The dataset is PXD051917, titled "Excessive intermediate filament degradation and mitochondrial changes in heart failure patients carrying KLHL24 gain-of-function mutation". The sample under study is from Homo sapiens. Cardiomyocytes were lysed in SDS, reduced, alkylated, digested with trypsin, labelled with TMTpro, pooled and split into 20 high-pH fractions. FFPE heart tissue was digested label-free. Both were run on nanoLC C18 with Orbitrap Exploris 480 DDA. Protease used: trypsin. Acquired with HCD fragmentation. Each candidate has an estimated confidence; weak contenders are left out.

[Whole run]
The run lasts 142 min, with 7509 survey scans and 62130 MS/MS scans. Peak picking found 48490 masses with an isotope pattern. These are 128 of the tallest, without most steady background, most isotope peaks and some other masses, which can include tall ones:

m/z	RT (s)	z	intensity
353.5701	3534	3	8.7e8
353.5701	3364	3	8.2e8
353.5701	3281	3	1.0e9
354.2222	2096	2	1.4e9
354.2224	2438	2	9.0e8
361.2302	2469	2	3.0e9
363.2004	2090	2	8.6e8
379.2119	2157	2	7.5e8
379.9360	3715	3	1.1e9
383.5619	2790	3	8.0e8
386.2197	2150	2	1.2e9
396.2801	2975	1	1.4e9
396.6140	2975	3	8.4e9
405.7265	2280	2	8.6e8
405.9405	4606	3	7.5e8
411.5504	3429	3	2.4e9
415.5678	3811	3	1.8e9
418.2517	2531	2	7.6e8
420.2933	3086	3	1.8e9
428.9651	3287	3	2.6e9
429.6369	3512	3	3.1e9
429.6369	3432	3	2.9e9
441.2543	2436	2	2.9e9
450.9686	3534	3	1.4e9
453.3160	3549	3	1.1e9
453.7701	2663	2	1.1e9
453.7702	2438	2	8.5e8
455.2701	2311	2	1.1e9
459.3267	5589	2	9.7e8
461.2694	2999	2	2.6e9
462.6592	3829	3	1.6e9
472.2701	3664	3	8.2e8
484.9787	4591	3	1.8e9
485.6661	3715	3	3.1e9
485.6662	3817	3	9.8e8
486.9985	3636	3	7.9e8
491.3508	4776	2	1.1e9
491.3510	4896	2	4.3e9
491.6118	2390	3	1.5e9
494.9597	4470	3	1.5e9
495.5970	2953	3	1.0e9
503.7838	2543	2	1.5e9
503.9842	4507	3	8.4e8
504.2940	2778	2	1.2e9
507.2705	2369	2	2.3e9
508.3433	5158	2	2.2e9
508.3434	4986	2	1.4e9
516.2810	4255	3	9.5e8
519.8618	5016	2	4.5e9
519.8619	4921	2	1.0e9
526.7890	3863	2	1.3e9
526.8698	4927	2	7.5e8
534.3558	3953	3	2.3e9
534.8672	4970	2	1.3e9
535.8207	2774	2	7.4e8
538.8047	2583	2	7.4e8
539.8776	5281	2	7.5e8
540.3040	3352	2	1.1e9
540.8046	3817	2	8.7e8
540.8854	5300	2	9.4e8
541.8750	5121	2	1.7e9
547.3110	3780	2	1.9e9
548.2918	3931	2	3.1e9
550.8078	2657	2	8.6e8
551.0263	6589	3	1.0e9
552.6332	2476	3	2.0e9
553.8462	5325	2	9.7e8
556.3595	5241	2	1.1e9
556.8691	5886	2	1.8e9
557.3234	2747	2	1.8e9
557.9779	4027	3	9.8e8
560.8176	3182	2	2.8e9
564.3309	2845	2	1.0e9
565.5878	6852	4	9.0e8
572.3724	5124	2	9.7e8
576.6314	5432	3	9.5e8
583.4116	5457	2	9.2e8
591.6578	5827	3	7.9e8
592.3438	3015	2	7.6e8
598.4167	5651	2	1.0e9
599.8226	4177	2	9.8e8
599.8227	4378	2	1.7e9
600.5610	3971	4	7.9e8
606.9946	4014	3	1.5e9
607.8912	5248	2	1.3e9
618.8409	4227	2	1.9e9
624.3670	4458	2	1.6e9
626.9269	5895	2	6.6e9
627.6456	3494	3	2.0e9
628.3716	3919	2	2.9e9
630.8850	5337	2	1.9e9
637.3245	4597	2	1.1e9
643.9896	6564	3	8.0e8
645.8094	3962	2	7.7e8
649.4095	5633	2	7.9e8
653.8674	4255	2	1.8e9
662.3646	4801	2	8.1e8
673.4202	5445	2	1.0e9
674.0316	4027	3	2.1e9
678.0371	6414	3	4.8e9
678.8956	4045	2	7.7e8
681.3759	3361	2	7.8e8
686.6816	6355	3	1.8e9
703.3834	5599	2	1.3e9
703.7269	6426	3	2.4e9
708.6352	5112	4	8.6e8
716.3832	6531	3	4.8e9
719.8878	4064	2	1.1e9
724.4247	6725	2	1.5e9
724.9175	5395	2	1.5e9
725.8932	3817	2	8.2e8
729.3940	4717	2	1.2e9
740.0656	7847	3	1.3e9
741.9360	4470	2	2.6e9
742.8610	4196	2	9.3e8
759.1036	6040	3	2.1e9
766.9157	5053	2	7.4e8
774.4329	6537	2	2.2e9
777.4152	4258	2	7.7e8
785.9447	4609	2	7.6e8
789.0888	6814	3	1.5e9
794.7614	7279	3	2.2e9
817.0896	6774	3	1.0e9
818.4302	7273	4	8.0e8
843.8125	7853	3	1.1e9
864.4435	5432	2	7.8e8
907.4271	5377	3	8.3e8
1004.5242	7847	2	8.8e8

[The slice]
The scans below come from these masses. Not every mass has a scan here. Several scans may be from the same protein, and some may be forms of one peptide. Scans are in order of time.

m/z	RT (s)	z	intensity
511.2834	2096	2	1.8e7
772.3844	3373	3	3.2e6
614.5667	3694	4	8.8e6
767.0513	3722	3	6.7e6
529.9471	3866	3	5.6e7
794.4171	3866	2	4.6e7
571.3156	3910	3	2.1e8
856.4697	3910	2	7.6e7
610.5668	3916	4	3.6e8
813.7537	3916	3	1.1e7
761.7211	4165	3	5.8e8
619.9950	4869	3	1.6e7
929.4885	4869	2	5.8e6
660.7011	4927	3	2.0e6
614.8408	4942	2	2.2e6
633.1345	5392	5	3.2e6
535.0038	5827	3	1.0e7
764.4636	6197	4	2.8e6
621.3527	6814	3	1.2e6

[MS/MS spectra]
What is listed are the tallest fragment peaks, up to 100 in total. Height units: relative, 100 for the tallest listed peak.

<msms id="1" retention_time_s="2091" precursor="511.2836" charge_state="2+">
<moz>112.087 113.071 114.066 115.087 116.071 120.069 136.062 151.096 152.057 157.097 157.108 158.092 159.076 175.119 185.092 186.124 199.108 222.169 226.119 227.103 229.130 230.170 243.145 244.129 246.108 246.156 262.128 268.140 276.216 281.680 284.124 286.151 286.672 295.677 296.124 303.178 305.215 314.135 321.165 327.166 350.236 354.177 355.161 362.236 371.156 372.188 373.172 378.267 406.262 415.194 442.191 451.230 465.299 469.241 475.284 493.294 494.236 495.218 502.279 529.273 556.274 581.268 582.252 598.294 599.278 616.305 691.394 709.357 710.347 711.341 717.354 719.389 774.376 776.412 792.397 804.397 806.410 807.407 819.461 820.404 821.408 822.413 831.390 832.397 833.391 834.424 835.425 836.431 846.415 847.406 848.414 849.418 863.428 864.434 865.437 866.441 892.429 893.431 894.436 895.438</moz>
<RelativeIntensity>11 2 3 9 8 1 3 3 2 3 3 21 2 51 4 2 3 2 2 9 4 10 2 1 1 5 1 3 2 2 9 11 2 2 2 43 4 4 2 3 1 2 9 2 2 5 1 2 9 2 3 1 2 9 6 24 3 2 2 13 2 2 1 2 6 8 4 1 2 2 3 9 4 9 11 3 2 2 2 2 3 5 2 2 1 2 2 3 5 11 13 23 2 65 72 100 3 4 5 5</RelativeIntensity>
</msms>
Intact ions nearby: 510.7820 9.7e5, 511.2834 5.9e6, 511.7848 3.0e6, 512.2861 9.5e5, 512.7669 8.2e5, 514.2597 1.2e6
Shortlist:
  [+304.2071]-TSPEGAR [0.95]
Peak assignments: 175.119 is y1, 246.156 is y2, 303.178 is y3, 529.273 is y5, 616.305 is y6, 406.262 is b1, 493.294 is b2, 719.389 is b4, 776.412 is b5, 157.108 is y1-H2O, 158.092 is y1-NH3, 229.130 is y2-NH3, 286.151 is y3-NH3, 415.194 is y4-NH3, 598.294 is y6-H2O, 599.278 is y6-NH3, 475.284 is b2-H2O, 378.267 is a1, 465.299 is a2, 691.394 is a4, 502.279 is prec-H2O++, 284.124 is internal PEG, 296.124 is internal SPE-H2O, 314.135 is internal SPE, 355.161 is internal PEGA, 371.156 is internal SPEG, 112.087 is imm R-NH3, 305.215 is cleaved tag

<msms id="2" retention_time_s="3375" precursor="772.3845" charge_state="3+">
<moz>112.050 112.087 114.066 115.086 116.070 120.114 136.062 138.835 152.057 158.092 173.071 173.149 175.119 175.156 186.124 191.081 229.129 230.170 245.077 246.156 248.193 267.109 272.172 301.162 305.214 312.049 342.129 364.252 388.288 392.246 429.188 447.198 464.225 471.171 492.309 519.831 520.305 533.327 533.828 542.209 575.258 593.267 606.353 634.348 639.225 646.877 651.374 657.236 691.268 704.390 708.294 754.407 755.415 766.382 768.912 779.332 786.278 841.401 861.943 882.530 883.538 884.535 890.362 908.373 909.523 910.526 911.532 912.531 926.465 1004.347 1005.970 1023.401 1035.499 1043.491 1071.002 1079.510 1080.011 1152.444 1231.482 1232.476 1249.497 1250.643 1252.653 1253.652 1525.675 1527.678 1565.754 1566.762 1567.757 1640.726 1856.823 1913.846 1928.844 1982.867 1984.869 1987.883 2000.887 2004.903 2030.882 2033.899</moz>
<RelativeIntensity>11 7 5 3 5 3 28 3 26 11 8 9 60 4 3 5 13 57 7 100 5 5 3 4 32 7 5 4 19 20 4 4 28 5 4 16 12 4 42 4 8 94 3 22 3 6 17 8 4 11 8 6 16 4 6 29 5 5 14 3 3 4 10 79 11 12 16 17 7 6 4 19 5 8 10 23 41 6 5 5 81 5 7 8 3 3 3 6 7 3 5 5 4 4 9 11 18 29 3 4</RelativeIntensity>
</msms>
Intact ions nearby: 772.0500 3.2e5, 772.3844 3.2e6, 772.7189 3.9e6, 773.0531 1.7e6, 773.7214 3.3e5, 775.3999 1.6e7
Shortlist:
  [+304.2071]-SQNK[+304.2071]PEDEADEW[+31.9898]AR [0.90]
Peak assignments: 175.119 is y1, 246.156 is y2, 464.225 is y3, 593.267 is y4, 708.294 is y5, 779.332 is y6, 908.373 is y7, 1023.401 is y8, 1152.444 is y9, 1249.497 is y10, 841.401 is y11++, 392.246 is b1, 520.305 is b2, 634.348 is b3, 533.828 is b4++, 646.877 is b6++, 704.390 is b7++, 768.912 is b8++, 861.943 is b10++, 926.465 is b11++, 1035.499 is b12++, 158.092 is y1-NH3, 229.129 is y2-NH3, 447.198 is y3-NH3, 575.258 is y4-H2O, 691.268 is y5-NH3, 890.362 is y7-H2O, 1231.482 is y10-H2O, 1232.476 is y10-NH3, 364.252 is a1, 492.309 is a2, 606.353 is a3, 766.382 is prec-H2O+++, 245.077 is internal ED, 342.129 is internal PED, 471.171 is internal PEDE, 542.209 is internal PEDEA, 657.236 is internal PEDEAD, 112.087 is imm R-NH3, 305.214 is cleaved tag

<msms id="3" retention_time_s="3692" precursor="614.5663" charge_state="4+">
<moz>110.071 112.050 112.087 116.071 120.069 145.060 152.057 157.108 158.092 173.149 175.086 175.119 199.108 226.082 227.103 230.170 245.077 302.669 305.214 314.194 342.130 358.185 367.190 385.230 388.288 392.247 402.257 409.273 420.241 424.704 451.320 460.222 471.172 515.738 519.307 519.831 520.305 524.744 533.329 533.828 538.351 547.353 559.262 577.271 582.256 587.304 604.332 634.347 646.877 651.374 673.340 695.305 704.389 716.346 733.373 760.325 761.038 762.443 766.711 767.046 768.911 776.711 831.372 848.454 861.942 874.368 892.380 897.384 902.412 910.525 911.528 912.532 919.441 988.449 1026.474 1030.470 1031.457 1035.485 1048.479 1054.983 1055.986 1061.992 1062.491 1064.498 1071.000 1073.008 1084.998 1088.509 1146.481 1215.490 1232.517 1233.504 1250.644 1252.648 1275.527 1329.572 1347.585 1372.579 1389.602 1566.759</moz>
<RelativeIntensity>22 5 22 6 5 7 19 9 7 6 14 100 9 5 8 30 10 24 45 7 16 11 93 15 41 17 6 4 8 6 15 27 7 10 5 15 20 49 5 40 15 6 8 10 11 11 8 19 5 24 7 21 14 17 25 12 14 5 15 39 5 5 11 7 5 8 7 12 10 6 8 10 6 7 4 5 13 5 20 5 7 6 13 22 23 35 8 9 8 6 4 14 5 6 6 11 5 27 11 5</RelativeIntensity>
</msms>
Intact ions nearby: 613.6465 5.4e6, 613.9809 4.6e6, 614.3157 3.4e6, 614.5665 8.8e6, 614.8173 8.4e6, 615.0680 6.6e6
Relative to scan 2, this peptide measures about 140.10 Da heavier. Shared peaks include scan 2's b2, b3, b4++, b6++, b7++, b8++, b10++ and y1. Shifted by that mass: that scan's y3 to 604.332 (y4 here), y4 to 733.373 (y5 here), y6 to 919.441 (y7 here), y7 to 1048.479 (y8 here), y10 to 1389.602 (y11 here).
Shortlist:
  [+304.2071]-SQNK[+304.2071]PEDEADEW[+15.9949]ARR [0.90]
Peak assignments: 175.119 is y1, 402.257 is y3, 604.332 is y4, 302.669 is y4++, 733.373 is y5, 367.190 is y5++, 424.704 is y6++, 919.441 is y7, 460.222 is y7++, 1048.479 is y8, 524.744 is y8++, 582.256 is y9++, 1389.602 is y11, 695.305 is y11++, 392.247 is b1, 520.305 is b2, 634.347 is b3, 533.828 is b4++, 646.877 is b6++, 704.389 is b7++, 768.911 is b8++, 861.942 is b10++, 157.108 is y1-H2O, 158.092 is y1-NH3, 314.194 is y2-NH3, 385.230 is y3-NH3, 587.304 is y4-NH3, 716.346 is y5-NH3, 358.185 is y5-H2O++, 831.372 is y6-NH3, 902.412 is y7-NH3, 1030.470 is y8-H2O, 1031.457 is y8-NH3, 515.738 is y8-H2O++, 1146.481 is y9-NH3, 1275.527 is y10-NH3, 1372.579 is y11-NH3, 199.108 is internal PE-CO, 227.103 is internal PE, 245.077 is internal ED, 342.130 is internal PED, 471.172 is internal PEDE, 547.353 is internal NK[+304.2071], 559.262 is internal EW[+15.9949]AR, 112.087 is imm R-NH3, 305.214 is cleaved tag

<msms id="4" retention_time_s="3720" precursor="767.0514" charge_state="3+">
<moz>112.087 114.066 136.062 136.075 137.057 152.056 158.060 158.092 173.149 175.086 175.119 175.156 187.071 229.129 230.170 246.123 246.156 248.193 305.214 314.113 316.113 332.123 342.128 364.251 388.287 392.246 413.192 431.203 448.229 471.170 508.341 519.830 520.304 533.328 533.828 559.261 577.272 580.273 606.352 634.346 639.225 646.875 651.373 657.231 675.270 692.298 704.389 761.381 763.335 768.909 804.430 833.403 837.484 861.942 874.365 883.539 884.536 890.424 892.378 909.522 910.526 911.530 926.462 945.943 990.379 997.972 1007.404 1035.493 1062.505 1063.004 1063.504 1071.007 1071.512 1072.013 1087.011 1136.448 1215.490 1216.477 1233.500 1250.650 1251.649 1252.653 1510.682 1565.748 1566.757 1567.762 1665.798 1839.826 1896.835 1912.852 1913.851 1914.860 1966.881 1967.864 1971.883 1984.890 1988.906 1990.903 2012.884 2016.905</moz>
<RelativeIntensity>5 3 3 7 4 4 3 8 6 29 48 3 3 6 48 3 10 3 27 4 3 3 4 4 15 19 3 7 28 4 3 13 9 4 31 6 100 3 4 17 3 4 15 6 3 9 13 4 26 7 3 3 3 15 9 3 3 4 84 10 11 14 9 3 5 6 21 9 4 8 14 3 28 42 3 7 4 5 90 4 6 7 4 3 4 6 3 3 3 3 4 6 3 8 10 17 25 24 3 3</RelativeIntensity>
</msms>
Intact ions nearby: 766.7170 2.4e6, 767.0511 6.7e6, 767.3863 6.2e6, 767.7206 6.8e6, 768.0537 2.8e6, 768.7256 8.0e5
Compared with scan 3, this peptide measures about 156.10 Da lighter. The peaks in common include that scan's b2, b3, b4++, b6++, b7++, b8++, b10++ and y1. Moved by the same mass: scan 3's y3 to 246.156 (y2 here), y4 to 448.229 (y3 here), y5 to 577.272 (y4 here), y7 to 763.335 (y6 here), y8 to 892.378 (y7 here).
Shortlist:
  [+304.2071]-SQNK[+304.2071]PEDEADEW[+15.9949]AR [0.90]
Peak assignments: 175.119 is y1, 246.156 is y2, 448.229 is y3, 577.272 is y4, 692.298 is y5, 763.335 is y6, 892.378 is y7, 1007.404 is y8, 1136.448 is y9, 1233.500 is y10, 1665.798 is y11, 833.403 is y11++, 890.424 is y12++, 392.246 is b1, 520.304 is b2, 634.346 is b3, 533.828 is b4++, 646.875 is b6++, 704.389 is b7++, 768.909 is b8++, 804.430 is b9++, 861.942 is b10++, 926.462 is b11++, 158.092 is y1-NH3, 229.129 is y2-NH3, 431.203 is y3-NH3, 559.261 is y4-H2O, 675.270 is y5-NH3, 874.365 is y7-H2O, 990.379 is y8-NH3, 1215.490 is y10-H2O, 1216.477 is y10-NH3, 945.943 is y13-NH3++, 364.251 is a1, 606.352 is a3, 761.381 is prec-NH3+++, 187.071 is internal AD, 314.113 is internal EW[+15.9949]-H2O, 316.113 is internal DEA, 332.123 is internal EW[+15.9949], 342.128 is internal PED, 471.170 is internal PEDE, 657.231 is internal PEDEAD, 112.087 is imm R-NH3, 305.214 is cleaved tag

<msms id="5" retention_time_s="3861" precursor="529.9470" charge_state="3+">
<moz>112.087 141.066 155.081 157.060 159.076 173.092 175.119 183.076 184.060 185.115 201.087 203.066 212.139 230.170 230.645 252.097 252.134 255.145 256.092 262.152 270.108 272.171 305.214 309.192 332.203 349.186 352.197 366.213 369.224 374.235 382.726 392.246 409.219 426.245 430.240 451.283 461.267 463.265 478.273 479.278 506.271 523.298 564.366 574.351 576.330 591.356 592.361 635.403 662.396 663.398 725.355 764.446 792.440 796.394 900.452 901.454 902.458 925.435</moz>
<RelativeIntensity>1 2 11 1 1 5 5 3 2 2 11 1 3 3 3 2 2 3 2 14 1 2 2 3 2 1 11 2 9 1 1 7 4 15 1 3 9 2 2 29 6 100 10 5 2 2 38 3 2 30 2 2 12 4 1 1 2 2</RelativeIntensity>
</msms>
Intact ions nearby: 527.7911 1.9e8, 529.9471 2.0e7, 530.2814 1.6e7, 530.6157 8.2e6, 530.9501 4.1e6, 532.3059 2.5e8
Shortlist:
  [+304.2071]-SSLAEASDPGPPR [0.99]
Peak assignments: 175.119 is y1, 272.171 is y2, 369.224 is y3, 185.115 is y3++, 426.245 is y4, 523.298 is y5, 262.152 is y5++, 725.355 is y7, 796.394 is y8, 925.435 is y9, 392.246 is b1, 479.278 is b2, 592.361 is b3, 663.398 is b4, 792.440 is b5, 255.145 is y2-NH3, 352.197 is y3-NH3, 409.219 is y4-NH3, 506.271 is y5-NH3, 461.267 is b2-H2O, 574.351 is b3-H2O, 451.283 is a2, 564.366 is a3, 635.403 is a4, 764.446 is a5, 141.066 is internal AS-H2O, 155.081 is internal PG, 159.076 is internal AS, 173.092 is internal AE-CO, 183.076 is internal AE-H2O, 201.087 is internal AE, 203.066 is internal SD, 252.134 is internal PGP, 270.108 is internal DPG, 349.186 is internal PGPP, 112.087 is imm R-NH3, 305.214 is cleaved tag

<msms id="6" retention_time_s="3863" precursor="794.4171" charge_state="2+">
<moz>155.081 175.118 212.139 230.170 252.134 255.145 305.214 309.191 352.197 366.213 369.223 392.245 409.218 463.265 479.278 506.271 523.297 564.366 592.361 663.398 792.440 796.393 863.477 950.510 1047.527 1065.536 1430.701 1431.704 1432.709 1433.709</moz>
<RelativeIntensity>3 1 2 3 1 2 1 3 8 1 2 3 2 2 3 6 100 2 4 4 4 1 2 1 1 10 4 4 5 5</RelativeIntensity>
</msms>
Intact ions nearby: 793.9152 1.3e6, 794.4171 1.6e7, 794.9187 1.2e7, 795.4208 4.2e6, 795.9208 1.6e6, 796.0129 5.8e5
Same neutral mass as scan 5, in a different charge state and at about the same time. Shared peaks include that scan's b2, b3, b4, b5, y1, y3, y5 and y8.
Shortlist:
  [+304.2071]-SSLAEASDPGPPR [0.99]
Peak assignments: 175.118 is y1, 369.223 is y3, 523.297 is y5, 796.393 is y8, 392.245 is b1, 479.278 is b2, 592.361 is b3, 663.398 is b4, 792.440 is b5, 863.477 is b6, 950.510 is b7, 1065.536 is b8, 255.145 is y2-NH3, 352.197 is y3-NH3, 409.218 is y4-NH3, 506.271 is y5-NH3, 1047.527 is b8-H2O, 564.366 is a3, 155.081 is internal PG, 252.134 is internal PGP, 305.214 is cleaved tag

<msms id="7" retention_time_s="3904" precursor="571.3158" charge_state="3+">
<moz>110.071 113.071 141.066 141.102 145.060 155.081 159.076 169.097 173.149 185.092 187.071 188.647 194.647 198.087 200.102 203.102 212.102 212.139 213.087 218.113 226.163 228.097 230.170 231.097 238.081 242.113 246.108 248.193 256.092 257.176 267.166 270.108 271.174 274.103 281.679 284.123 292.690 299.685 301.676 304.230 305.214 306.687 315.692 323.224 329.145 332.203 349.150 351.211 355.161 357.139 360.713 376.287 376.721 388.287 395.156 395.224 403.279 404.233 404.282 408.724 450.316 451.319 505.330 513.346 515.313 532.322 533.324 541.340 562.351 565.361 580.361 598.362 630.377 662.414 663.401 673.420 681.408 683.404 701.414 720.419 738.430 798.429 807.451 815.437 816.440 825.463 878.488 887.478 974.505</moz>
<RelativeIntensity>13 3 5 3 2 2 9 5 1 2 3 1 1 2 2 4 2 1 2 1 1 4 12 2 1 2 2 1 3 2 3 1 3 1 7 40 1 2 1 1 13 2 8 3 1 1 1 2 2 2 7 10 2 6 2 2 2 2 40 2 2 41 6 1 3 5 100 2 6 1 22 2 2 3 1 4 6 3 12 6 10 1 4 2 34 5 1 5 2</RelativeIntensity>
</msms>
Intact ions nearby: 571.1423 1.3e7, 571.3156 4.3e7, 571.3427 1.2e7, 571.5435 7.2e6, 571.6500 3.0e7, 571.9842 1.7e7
Shortlist:
  [+304.2071]-VEPADASGTEK[+304.2071] [0.99]
Peak assignments: 451.319 is y1, 226.163 is y1++, 580.361 is y2, 681.408 is y3, 738.430 is y4, 825.463 is y5, 404.282 is b1, 533.324 is b2, 630.377 is b3, 701.414 is b4, 816.440 is b5, 887.478 is b6, 974.505 is b7, 562.351 is y2-H2O, 281.679 is y2-H2O++, 663.401 is y3-H2O, 332.203 is y3-H2O++, 720.419 is y4-H2O, 360.713 is y4-H2O++, 807.451 is y5-H2O, 404.233 is y5-H2O++, 878.488 is y6-H2O, 515.313 is b2-H2O, 683.404 is b4-H2O, 798.429 is b5-H2O, 376.287 is a1, 505.330 is a2, 673.420 is a4, 141.066 is internal AS-H2O, 141.102 is internal PA-CO, 145.060 is internal SG, 159.076 is internal AS, 169.097 is internal PA, 187.071 is internal AD, 203.102 is internal TE-CO, 213.087 is internal TE-H2O, 228.097 is internal SGT-H2O, 231.097 is internal TE, 246.108 is internal SGT, 256.092 is internal DAS-H2O, 274.103 is internal DAS, 284.123 is internal PAD, 355.161 is internal PADA, 305.214 is cleaved tag

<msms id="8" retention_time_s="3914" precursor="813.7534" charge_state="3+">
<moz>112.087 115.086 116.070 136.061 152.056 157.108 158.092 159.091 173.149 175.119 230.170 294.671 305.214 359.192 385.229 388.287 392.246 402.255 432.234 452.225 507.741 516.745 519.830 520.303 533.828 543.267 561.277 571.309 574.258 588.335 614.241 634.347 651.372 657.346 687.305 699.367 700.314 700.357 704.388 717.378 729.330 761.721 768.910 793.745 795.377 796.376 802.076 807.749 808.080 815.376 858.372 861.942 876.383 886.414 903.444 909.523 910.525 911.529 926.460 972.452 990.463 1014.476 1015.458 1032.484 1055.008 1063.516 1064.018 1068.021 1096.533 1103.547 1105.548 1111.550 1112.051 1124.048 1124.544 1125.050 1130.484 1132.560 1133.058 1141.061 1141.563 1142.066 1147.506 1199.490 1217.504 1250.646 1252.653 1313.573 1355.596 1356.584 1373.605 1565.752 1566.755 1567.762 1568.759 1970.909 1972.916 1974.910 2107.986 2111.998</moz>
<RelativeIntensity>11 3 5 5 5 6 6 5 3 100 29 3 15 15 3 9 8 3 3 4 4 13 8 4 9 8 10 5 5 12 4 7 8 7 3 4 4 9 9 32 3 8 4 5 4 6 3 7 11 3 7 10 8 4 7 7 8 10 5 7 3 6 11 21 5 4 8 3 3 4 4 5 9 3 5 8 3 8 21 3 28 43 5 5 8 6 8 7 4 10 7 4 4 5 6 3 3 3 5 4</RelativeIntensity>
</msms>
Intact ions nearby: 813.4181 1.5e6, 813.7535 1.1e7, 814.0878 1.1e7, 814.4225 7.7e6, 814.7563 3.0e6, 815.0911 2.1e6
Compared with scan 3, this peptide measures about 16.00 Da lighter. Recurring here: that scan's b2, b3, b4++, b7++, b8++, b10++, y1 and y3. Shifted by that mass, divided by the ion's charge: that scan's y4 to 588.335, y4++ to 294.671, y5 to 717.378, y5++ to 359.192, y7 to 903.444.
Shortlist:
  [+304.2071]-SQNK[+304.2071]PEDEADEWARR [0.99]
Peak assignments: 175.119 is y1, 402.255 is y3, 588.335 is y4, 294.671 is y4++, 717.378 is y5, 359.192 is y5++, 903.444 is y7, 452.225 is y7++, 1032.484 is y8, 516.745 is y8++, 1147.506 is y9, 574.258 is y9++, 1373.605 is y11, 687.305 is y11++, 392.246 is b1, 520.303 is b2, 634.347 is b3, 533.828 is b4++, 704.388 is b7++, 768.910 is b8++, 861.942 is b10++, 926.460 is b11++, 157.108 is y1-H2O, 158.092 is y1-NH3, 385.229 is y3-NH3, 571.309 is y4-NH3, 699.367 is y5-H2O, 700.357 is y5-NH3, 815.376 is y6-NH3, 886.414 is y7-NH3, 1014.476 is y8-H2O, 1015.458 is y8-NH3, 507.741 is y8-H2O++, 1130.484 is y9-NH3, 1355.596 is y11-H2O, 1356.584 is y11-NH3, 807.749 is prec-H2O+++, 808.080 is prec-NH3+++, 543.267 is internal EWAR, 112.087 is imm R-NH3, 159.091 is imm W, 305.214 is cleaved tag

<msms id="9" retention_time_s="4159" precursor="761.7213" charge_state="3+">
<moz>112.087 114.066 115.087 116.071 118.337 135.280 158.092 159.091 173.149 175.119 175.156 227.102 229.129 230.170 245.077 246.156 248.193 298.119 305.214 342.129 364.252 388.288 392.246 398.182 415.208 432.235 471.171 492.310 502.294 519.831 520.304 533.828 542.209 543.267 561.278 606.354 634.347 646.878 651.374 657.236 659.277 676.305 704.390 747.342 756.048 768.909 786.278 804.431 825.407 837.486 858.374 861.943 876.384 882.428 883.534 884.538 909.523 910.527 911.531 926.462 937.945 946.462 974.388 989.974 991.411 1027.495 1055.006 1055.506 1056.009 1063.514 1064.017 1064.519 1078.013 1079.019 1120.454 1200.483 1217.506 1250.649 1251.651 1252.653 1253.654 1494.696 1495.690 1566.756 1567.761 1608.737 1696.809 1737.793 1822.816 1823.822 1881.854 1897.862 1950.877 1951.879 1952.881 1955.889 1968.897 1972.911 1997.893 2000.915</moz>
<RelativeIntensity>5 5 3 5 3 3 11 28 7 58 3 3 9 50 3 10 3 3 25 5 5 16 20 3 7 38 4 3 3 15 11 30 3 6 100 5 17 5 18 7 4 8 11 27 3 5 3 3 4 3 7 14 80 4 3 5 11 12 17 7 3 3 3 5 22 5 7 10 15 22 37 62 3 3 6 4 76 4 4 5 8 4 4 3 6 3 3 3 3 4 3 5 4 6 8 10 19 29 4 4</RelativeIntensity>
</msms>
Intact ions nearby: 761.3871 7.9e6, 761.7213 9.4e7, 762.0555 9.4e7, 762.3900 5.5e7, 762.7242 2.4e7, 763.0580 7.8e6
Relative to scan 4, this peptide measures about 15.99 Da lighter. Recurring here: scan 4's b6++, b7++, b8++, b9++, b10++, b11++, y1 and y2. Moved by the same mass: that scan's y3 to 432.235, y4 to 561.278, y5 to 676.305, y6 to 747.342, y7 to 876.384.
Shortlist:
  [+304.2071]-SQNK[+304.2071]PEDEADEWAR [0.99]
Peak assignments: 175.119 is y1, 246.156 is y2, 432.235 is y3, 561.278 is y4, 676.305 is y5, 747.342 is y6, 876.384 is y7, 991.411 is y8, 1120.454 is y9, 1217.506 is y10, 825.407 is y11++, 882.428 is y12++, 946.462 is y13++, 392.246 is b1, 520.304 is b2, 634.347 is b3, 533.828 is b4++, 646.878 is b6++, 704.390 is b7++, 768.909 is b8++, 804.431 is b9++, 861.943 is b10++, 926.462 is b11++, 158.092 is y1-NH3, 229.129 is y2-NH3, 415.208 is y3-NH3, 543.267 is y4-H2O, 659.277 is y5-NH3, 858.374 is y7-H2O, 974.388 is y8-NH3, 1200.483 is y10-NH3, 937.945 is y13-NH3++, 502.294 is b2-H2O, 364.252 is a1, 492.310 is a2, 606.354 is a3, 756.048 is prec-NH3+++, 227.102 is internal PE, 245.077 is internal ED, 342.129 is internal PED, 471.171 is internal PEDE, 542.209 is internal PEDEA, 657.236 is internal PEDEAD, 112.087 is imm R-NH3, 159.091 is imm W, 305.214 is cleaved tag

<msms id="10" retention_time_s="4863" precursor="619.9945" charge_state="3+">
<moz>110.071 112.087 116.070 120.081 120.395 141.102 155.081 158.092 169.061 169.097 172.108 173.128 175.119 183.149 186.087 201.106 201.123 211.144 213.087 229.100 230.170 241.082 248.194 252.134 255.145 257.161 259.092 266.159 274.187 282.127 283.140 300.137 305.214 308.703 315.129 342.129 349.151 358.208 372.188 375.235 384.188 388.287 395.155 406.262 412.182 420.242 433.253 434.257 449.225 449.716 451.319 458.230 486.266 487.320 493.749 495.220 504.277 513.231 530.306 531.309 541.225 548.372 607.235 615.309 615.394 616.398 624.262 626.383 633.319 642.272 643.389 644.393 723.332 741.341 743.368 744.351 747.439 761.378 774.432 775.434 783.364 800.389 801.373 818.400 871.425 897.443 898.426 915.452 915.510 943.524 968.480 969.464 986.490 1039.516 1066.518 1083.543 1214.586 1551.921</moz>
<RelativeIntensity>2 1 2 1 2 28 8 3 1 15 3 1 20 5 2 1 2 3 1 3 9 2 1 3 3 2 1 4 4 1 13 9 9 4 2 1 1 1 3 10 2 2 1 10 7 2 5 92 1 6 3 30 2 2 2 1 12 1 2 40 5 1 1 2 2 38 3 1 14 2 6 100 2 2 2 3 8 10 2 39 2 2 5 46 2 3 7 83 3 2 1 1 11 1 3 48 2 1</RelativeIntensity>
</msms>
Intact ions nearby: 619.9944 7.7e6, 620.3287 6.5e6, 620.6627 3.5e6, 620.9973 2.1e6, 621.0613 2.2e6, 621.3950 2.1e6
Shortlist:
  [+304.2071]-EPIMPAPGQEETVR [0.99]
Peak assignments: 175.119 is y1, 274.187 is y2, 375.235 is y3, 504.277 is y4, 633.319 is y5, 761.378 is y6, 818.400 is y7, 915.452 is y8, 458.230 is y8++, 986.490 is y9, 493.749 is y9++, 1083.543 is y10, 1214.586 is y11, 434.257 is b1, 531.309 is b2, 644.393 is b3, 775.434 is b4, 943.524 is b6, 158.092 is y1-NH3, 257.161 is y2-NH3, 358.208 is y3-NH3, 486.266 is y4-H2O, 615.309 is y5-H2O, 743.368 is y6-H2O, 744.351 is y6-NH3, 372.188 is y6-H2O++, 800.389 is y7-H2O, 801.373 is y7-NH3, 897.443 is y8-H2O, 898.426 is y8-NH3, 449.225 is y8-H2O++, 449.716 is y8-NH3++, 968.480 is y9-H2O, 969.464 is y9-NH3, 1066.518 is y10-NH3, 626.383 is b3-H2O, 406.262 is a1, 616.398 is a3, 747.439 is a4, 141.102 is internal PA-CO, 155.081 is internal PG, 169.097 is internal PA, 173.128 is internal TV-CO, 183.149 is internal PI-CO, 186.087 is internal GQ, 201.106 is internal MP-CO, 201.123 is internal TV, 211.144 is internal PI, 229.100 is internal MP, 241.082 is internal EE-H2O, 259.092 is internal EE, 283.140 is internal PGQ, 300.137 is internal MPA, 315.129 is internal GQE, 412.182 is internal PGQE, 541.225 is internal PGQEE, 642.272 is internal PGQEET, 112.087 is imm R-NH3, 305.214 is cleaved tag

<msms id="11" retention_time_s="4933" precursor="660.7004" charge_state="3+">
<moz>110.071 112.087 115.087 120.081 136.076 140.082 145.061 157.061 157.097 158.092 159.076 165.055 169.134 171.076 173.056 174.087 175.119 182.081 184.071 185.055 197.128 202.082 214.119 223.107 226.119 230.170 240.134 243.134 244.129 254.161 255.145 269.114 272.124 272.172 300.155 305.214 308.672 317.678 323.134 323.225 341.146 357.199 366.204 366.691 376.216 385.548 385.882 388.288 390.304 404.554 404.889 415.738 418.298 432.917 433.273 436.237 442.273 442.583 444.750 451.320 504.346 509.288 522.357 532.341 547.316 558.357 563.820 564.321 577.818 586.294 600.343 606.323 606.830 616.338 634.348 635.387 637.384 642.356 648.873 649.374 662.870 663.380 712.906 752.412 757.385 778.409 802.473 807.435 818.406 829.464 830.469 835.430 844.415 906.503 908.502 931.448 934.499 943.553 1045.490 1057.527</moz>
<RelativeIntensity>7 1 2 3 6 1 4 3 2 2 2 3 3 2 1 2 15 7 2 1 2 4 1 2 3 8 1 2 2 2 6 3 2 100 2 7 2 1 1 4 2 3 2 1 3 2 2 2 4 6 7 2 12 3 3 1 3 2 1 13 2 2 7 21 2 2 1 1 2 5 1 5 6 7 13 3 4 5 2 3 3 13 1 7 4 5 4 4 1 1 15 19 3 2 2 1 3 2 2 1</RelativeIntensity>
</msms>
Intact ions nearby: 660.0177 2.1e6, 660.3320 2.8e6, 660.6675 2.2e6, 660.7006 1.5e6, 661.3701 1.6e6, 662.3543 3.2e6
Shortlist:
  [+304.2071]-QGGSPVIEGVDDAK[+304.2071] [0.99]
Peak assignments: 451.320 is y1, 522.357 is y2, 637.384 is y3, 752.412 is y4, 908.502 is y6, 433.273 is b1, 547.316 is b3, 634.348 is b4, 830.469 is b6, 943.553 is b7, 504.346 is y2-H2O, 616.338 is b4-H2O, 802.473 is a6, 305.214 is cleaved tag

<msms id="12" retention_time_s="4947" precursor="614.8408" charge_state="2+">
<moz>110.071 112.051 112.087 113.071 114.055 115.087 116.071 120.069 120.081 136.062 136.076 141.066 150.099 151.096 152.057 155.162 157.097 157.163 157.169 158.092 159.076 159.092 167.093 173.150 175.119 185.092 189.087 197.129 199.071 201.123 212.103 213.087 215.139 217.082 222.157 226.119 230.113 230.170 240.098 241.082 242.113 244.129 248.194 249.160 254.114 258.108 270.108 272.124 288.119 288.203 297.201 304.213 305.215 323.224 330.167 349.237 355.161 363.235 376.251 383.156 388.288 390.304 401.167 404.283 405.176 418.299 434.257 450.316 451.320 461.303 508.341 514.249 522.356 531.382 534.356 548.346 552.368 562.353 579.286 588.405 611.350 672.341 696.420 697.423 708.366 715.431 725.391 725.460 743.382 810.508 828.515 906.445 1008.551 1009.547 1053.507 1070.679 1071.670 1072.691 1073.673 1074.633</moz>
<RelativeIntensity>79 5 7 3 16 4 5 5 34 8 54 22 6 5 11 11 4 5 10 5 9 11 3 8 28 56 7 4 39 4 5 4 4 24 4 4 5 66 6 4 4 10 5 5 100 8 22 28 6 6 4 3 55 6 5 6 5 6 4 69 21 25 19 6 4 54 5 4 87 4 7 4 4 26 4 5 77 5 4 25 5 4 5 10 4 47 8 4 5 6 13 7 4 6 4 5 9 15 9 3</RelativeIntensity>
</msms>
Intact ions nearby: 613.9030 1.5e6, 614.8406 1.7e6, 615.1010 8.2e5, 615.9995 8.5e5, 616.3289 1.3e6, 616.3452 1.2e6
Shortlist:
  [+42.0106]-AASELYTK[+304.2071] [0.99]
Peak assignments: 451.320 is y1, 552.368 is y2, 715.431 is y3, 828.515 is y4, 114.055 is b1, 185.092 is b2, 272.124 is b3, 401.167 is b4, 514.249 is b5, 534.356 is y2-H2O, 697.423 is y3-H2O, 810.508 is y4-H2O, 254.114 is b3-H2O, 383.156 is b4-H2O, 157.097 is a2, 244.129 is a3, 270.108 is internal ASE-H2O, 288.119 is internal ASE, 330.167 is internal SEL, 136.076 is imm Y, 305.215 is cleaved tag

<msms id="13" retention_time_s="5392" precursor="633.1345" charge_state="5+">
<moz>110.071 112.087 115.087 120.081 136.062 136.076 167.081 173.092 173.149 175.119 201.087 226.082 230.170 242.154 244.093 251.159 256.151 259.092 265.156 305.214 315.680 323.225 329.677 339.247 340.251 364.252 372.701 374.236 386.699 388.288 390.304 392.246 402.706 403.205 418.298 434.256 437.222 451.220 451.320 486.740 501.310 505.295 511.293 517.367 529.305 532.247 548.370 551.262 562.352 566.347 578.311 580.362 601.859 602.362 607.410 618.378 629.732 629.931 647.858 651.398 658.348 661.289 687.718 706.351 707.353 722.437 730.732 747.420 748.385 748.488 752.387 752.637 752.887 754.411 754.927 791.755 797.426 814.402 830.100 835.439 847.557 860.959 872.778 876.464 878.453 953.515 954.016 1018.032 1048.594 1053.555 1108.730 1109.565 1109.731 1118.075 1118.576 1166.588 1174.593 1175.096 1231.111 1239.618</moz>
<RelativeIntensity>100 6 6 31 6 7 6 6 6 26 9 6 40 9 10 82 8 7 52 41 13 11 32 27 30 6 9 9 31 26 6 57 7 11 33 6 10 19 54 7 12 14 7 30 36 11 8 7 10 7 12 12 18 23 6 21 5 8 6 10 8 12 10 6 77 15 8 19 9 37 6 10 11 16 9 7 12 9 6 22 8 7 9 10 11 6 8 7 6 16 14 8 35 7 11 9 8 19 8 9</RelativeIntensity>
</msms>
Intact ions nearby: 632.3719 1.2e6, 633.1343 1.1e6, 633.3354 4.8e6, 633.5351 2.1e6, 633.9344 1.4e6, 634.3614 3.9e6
Shortlist:
  [+304.2071]-SHENEAEALRGEIQSLK[+304.2071]EENNR [0.99]
Peak assignments: 175.119 is y1, 403.205 is y3, 532.247 is y4, 661.289 is y5, 860.959 is y12++, 687.718 is y15+++, 730.732 is y16+++, 754.411 is y17+++, 797.426 is y18+++, 835.439 is y19+++, 878.453 is y20+++, 392.246 is b1, 529.305 is b2, 265.156 is b2++, 658.348 is b3, 329.677 is b3++, 386.699 is b4++, 451.220 is b5++, 486.740 is b6++, 551.262 is b7++, 814.402 is b12++, 511.293 is b2-H2O, 256.151 is b2-H2O++, 364.252 is a1, 501.310 is a2, 629.732 is prec-NH3^5, 110.071 is imm H, 112.087 is imm R-NH3, 305.214 is cleaved tag, 629.931 is prec-NH3^5 iso1
Apparently also in the isolation window: [+304.2071]-EALEEAEK[+304.2071]AQVAAEK[+304.2071] (4+), giving 451.320 is y1, 505.295 is b2, 580.362 is y2, 618.378 is b3, 651.398 is y3, 722.437 is y4, 747.420 is b4, 876.464 is b5

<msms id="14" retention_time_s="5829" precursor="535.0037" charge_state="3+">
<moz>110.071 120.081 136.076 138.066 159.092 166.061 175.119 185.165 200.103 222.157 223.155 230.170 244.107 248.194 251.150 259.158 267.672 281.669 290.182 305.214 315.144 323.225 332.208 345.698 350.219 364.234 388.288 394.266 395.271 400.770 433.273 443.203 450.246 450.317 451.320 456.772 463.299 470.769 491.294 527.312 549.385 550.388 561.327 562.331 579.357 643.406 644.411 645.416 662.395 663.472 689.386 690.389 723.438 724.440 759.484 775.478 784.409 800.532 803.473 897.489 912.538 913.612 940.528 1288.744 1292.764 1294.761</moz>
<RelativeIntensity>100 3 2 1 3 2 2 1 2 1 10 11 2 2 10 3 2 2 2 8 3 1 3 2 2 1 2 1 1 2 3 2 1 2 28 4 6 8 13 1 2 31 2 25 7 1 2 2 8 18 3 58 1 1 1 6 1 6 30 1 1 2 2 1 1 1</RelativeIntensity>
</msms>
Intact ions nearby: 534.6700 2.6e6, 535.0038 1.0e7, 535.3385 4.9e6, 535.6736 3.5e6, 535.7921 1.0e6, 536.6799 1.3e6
Shortlist:
  [+304.2071]-WAQIHLVK[+304.2071] [0.99]
Peak assignments: 451.320 is y1, 550.388 is y2, 663.472 is y3, 800.532 is y4, 400.770 is y4++, 913.612 is y5, 491.294 is b1, 562.331 is b2, 690.389 is b3, 803.473 is b4, 940.528 is b5, 470.769 is b5++, 527.312 is b6++, 463.299 is a1, 662.395 is a3, 775.478 is a4, 912.538 is a5, 200.103 is internal AQ, 223.155 is internal IH-CO, 251.150 is internal IH, 350.219 is internal HLV, 364.234 is internal IHL, 450.246 is internal AQIH, 110.071 is imm H, 159.092 is imm W, 305.214 is cleaved tag

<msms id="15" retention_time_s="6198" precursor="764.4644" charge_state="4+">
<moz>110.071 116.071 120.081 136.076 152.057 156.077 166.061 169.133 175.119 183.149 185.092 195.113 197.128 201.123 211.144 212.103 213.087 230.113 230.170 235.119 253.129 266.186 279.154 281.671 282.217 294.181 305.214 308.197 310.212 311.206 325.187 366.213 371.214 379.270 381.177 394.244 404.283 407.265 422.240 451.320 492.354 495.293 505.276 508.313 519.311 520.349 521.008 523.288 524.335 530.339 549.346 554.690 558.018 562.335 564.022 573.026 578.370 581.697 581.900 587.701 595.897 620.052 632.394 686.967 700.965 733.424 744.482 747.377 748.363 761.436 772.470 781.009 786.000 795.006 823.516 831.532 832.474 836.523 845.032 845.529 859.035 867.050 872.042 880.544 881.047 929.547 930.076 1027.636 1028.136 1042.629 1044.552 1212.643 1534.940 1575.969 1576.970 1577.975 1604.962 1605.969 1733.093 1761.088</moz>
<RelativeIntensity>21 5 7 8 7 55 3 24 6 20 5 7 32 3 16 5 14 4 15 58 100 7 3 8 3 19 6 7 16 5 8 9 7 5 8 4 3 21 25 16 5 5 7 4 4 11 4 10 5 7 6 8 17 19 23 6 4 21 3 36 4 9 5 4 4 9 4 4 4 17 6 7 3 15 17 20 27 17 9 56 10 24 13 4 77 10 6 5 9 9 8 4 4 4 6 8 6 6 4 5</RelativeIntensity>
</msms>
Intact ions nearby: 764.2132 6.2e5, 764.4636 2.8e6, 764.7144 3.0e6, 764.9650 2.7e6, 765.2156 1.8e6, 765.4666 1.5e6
Shortlist:
  [+304.2071]-SK[+304.2071]RPIPISTTAPPVQTPLPVIPH [0.99]
Peak assignments: 156.077 is y1, 253.129 is y2, 366.213 is y3, 562.335 is y5, 281.671 is y5++, 772.470 is y7, 595.897 is b5++, 700.965 is b7++, 744.482 is b8++, 795.006 is b9++, 530.339 is b9+++, 845.529 is b10++, 564.022 is b10+++, 1761.088 is b11, 881.047 is b11++, 587.701 is b11+++, 620.052 is b12+++, 1027.636 is b14++, 235.119 is y2-H2O, 786.000 is b9-H2O++, 836.523 is b10-H2O++, 872.042 is b11-H2O++, 1733.093 is a11, 294.181 is internal PPV, 308.197 is internal PIP, 310.212 is internal LPV, 325.187 is internal PVQ, 407.265 is internal PLPV, 422.240 is internal PPVQ, 508.313 is internal PIPIS, 520.349 is internal PLPVI, 523.288 is internal PPVQT, 110.071 is imm H, 305.214 is cleaved tag, 1028.136 is b14++ iso1

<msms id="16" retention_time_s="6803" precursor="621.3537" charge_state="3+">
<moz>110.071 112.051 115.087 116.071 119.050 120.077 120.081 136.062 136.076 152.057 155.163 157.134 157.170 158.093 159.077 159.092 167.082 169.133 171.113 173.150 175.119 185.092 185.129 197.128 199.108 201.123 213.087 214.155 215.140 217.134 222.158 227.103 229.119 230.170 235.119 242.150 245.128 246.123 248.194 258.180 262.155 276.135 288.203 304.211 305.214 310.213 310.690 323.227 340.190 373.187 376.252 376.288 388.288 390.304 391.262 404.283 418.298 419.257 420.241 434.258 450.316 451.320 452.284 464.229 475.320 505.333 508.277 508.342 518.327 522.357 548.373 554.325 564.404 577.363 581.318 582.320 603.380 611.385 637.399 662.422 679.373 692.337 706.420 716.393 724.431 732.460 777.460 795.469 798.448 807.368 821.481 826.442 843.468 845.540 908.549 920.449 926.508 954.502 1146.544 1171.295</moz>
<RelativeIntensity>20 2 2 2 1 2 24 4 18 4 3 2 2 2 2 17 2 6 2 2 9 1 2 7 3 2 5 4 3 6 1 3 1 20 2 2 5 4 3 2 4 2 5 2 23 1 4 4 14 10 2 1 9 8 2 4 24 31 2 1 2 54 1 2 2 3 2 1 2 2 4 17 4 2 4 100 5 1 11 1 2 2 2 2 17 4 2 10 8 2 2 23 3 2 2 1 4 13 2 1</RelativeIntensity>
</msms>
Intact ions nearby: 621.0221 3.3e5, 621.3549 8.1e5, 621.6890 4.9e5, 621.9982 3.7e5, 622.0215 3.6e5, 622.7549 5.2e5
Shortlist:
  [+304.2071]-NYPFQIASWK[+304.2071] [0.99]
Peak assignments: 451.320 is y1, 637.399 is y2, 724.431 is y3, 795.469 is y4, 908.549 is y5, 419.257 is b1, 582.320 is b2, 679.373 is b3, 826.442 is b4, 954.502 is b5, 310.690 is y2-NH3++, 706.420 is y3-H2O, 777.460 is y4-H2O, 391.262 is a1, 554.325 is a2, 798.448 is a4, 926.508 is a5, 157.134 is internal IA-CO, 159.077 is internal AS, 185.129 is internal IA, 214.155 is internal QI-CO, 217.134 is internal PF-CO, 242.150 is internal QI, 245.128 is internal PF, 276.135 is internal FQ, 373.187 is internal PFQ, 120.081 is imm F, 136.076 is imm Y, 159.092 is imm W, 305.214 is cleaved tag

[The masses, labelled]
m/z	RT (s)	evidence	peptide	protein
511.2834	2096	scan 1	[+304.2071]-TSPEGAR	LDB3
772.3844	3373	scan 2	[+304.2071]-SQNK[+304.2071]PEDEADEW[+31.9898]AR	LDB3
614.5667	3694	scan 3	[+304.2071]-SQNK[+304.2071]PEDEADEW[+15.9949]ARR	LDB3
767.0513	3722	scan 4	[+304.2071]-SQNK[+304.2071]PEDEADEW[+15.9949]AR	LDB3
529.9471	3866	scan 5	[+304.2071]-SSLAEASDPGPPR	LDB3
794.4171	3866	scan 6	[+304.2071]-SSLAEASDPGPPR	LDB3
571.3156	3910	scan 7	[+304.2071]-VEPADASGTEK[+304.2071]	ALDH9A1
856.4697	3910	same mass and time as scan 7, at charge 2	[+304.2071]-VEPADASGTEK[+304.2071]	ALDH9A1
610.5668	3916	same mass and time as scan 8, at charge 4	[+304.2071]-SQNK[+304.2071]PEDEADEWARR	LDB3
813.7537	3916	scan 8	[+304.2071]-SQNK[+304.2071]PEDEADEWARR	LDB3
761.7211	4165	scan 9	[+304.2071]-SQNK[+304.2071]PEDEADEWAR	LDB3
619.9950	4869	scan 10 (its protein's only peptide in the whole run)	[+304.2071]-EPIMPAPGQEETVR	LPP (rests on one peptide)
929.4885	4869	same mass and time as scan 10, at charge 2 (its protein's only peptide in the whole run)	[+304.2071]-EPIMPAPGQEETVR	LPP (rests on one peptide)
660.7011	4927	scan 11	[+304.2071]-QGGSPVIEGVDDAK[+304.2071]	MYO5A
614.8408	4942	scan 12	[+42.0106]-AASELYTK[+304.2071]	MYO5A
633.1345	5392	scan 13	[+304.2071]-SHENEAEALRGEIQSLK[+304.2071]EENNR	MYO5A
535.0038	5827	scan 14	[+304.2071]-WAQIHLVK[+304.2071]	MAN2B1
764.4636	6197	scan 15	[+304.2071]-SK[+304.2071]RPIPISTTAPPVQTPLPVIPH	LDB3
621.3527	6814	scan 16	[+304.2071]-NYPFQIASWK[+304.2071]	ALDH9A1

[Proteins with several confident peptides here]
- Scans 1, 2, 3, 4, 5, 6, 8, 9 and 15: 5 peptides of LIM domain-binding protein 3 (LDB3, O75112). These scans cover residues 83-105, 153-165, 172-178 and 252-266 of its 727 residues.
- Scans 7 and 16: 2 peptides of 4-trimethylaminobutyraldehyde dehydrogenase (ALDH9A1, P49189). These scans cover residues 20-30 and 157-166 of its 494 residues.
- Scans 11, 12 and 13: 3 peptides of Unconventional myosin-Va (MYO5A, Q9Y4I1). These scans cover residues 2-9, 290-303 and 1359-1380 of its 1855 residues.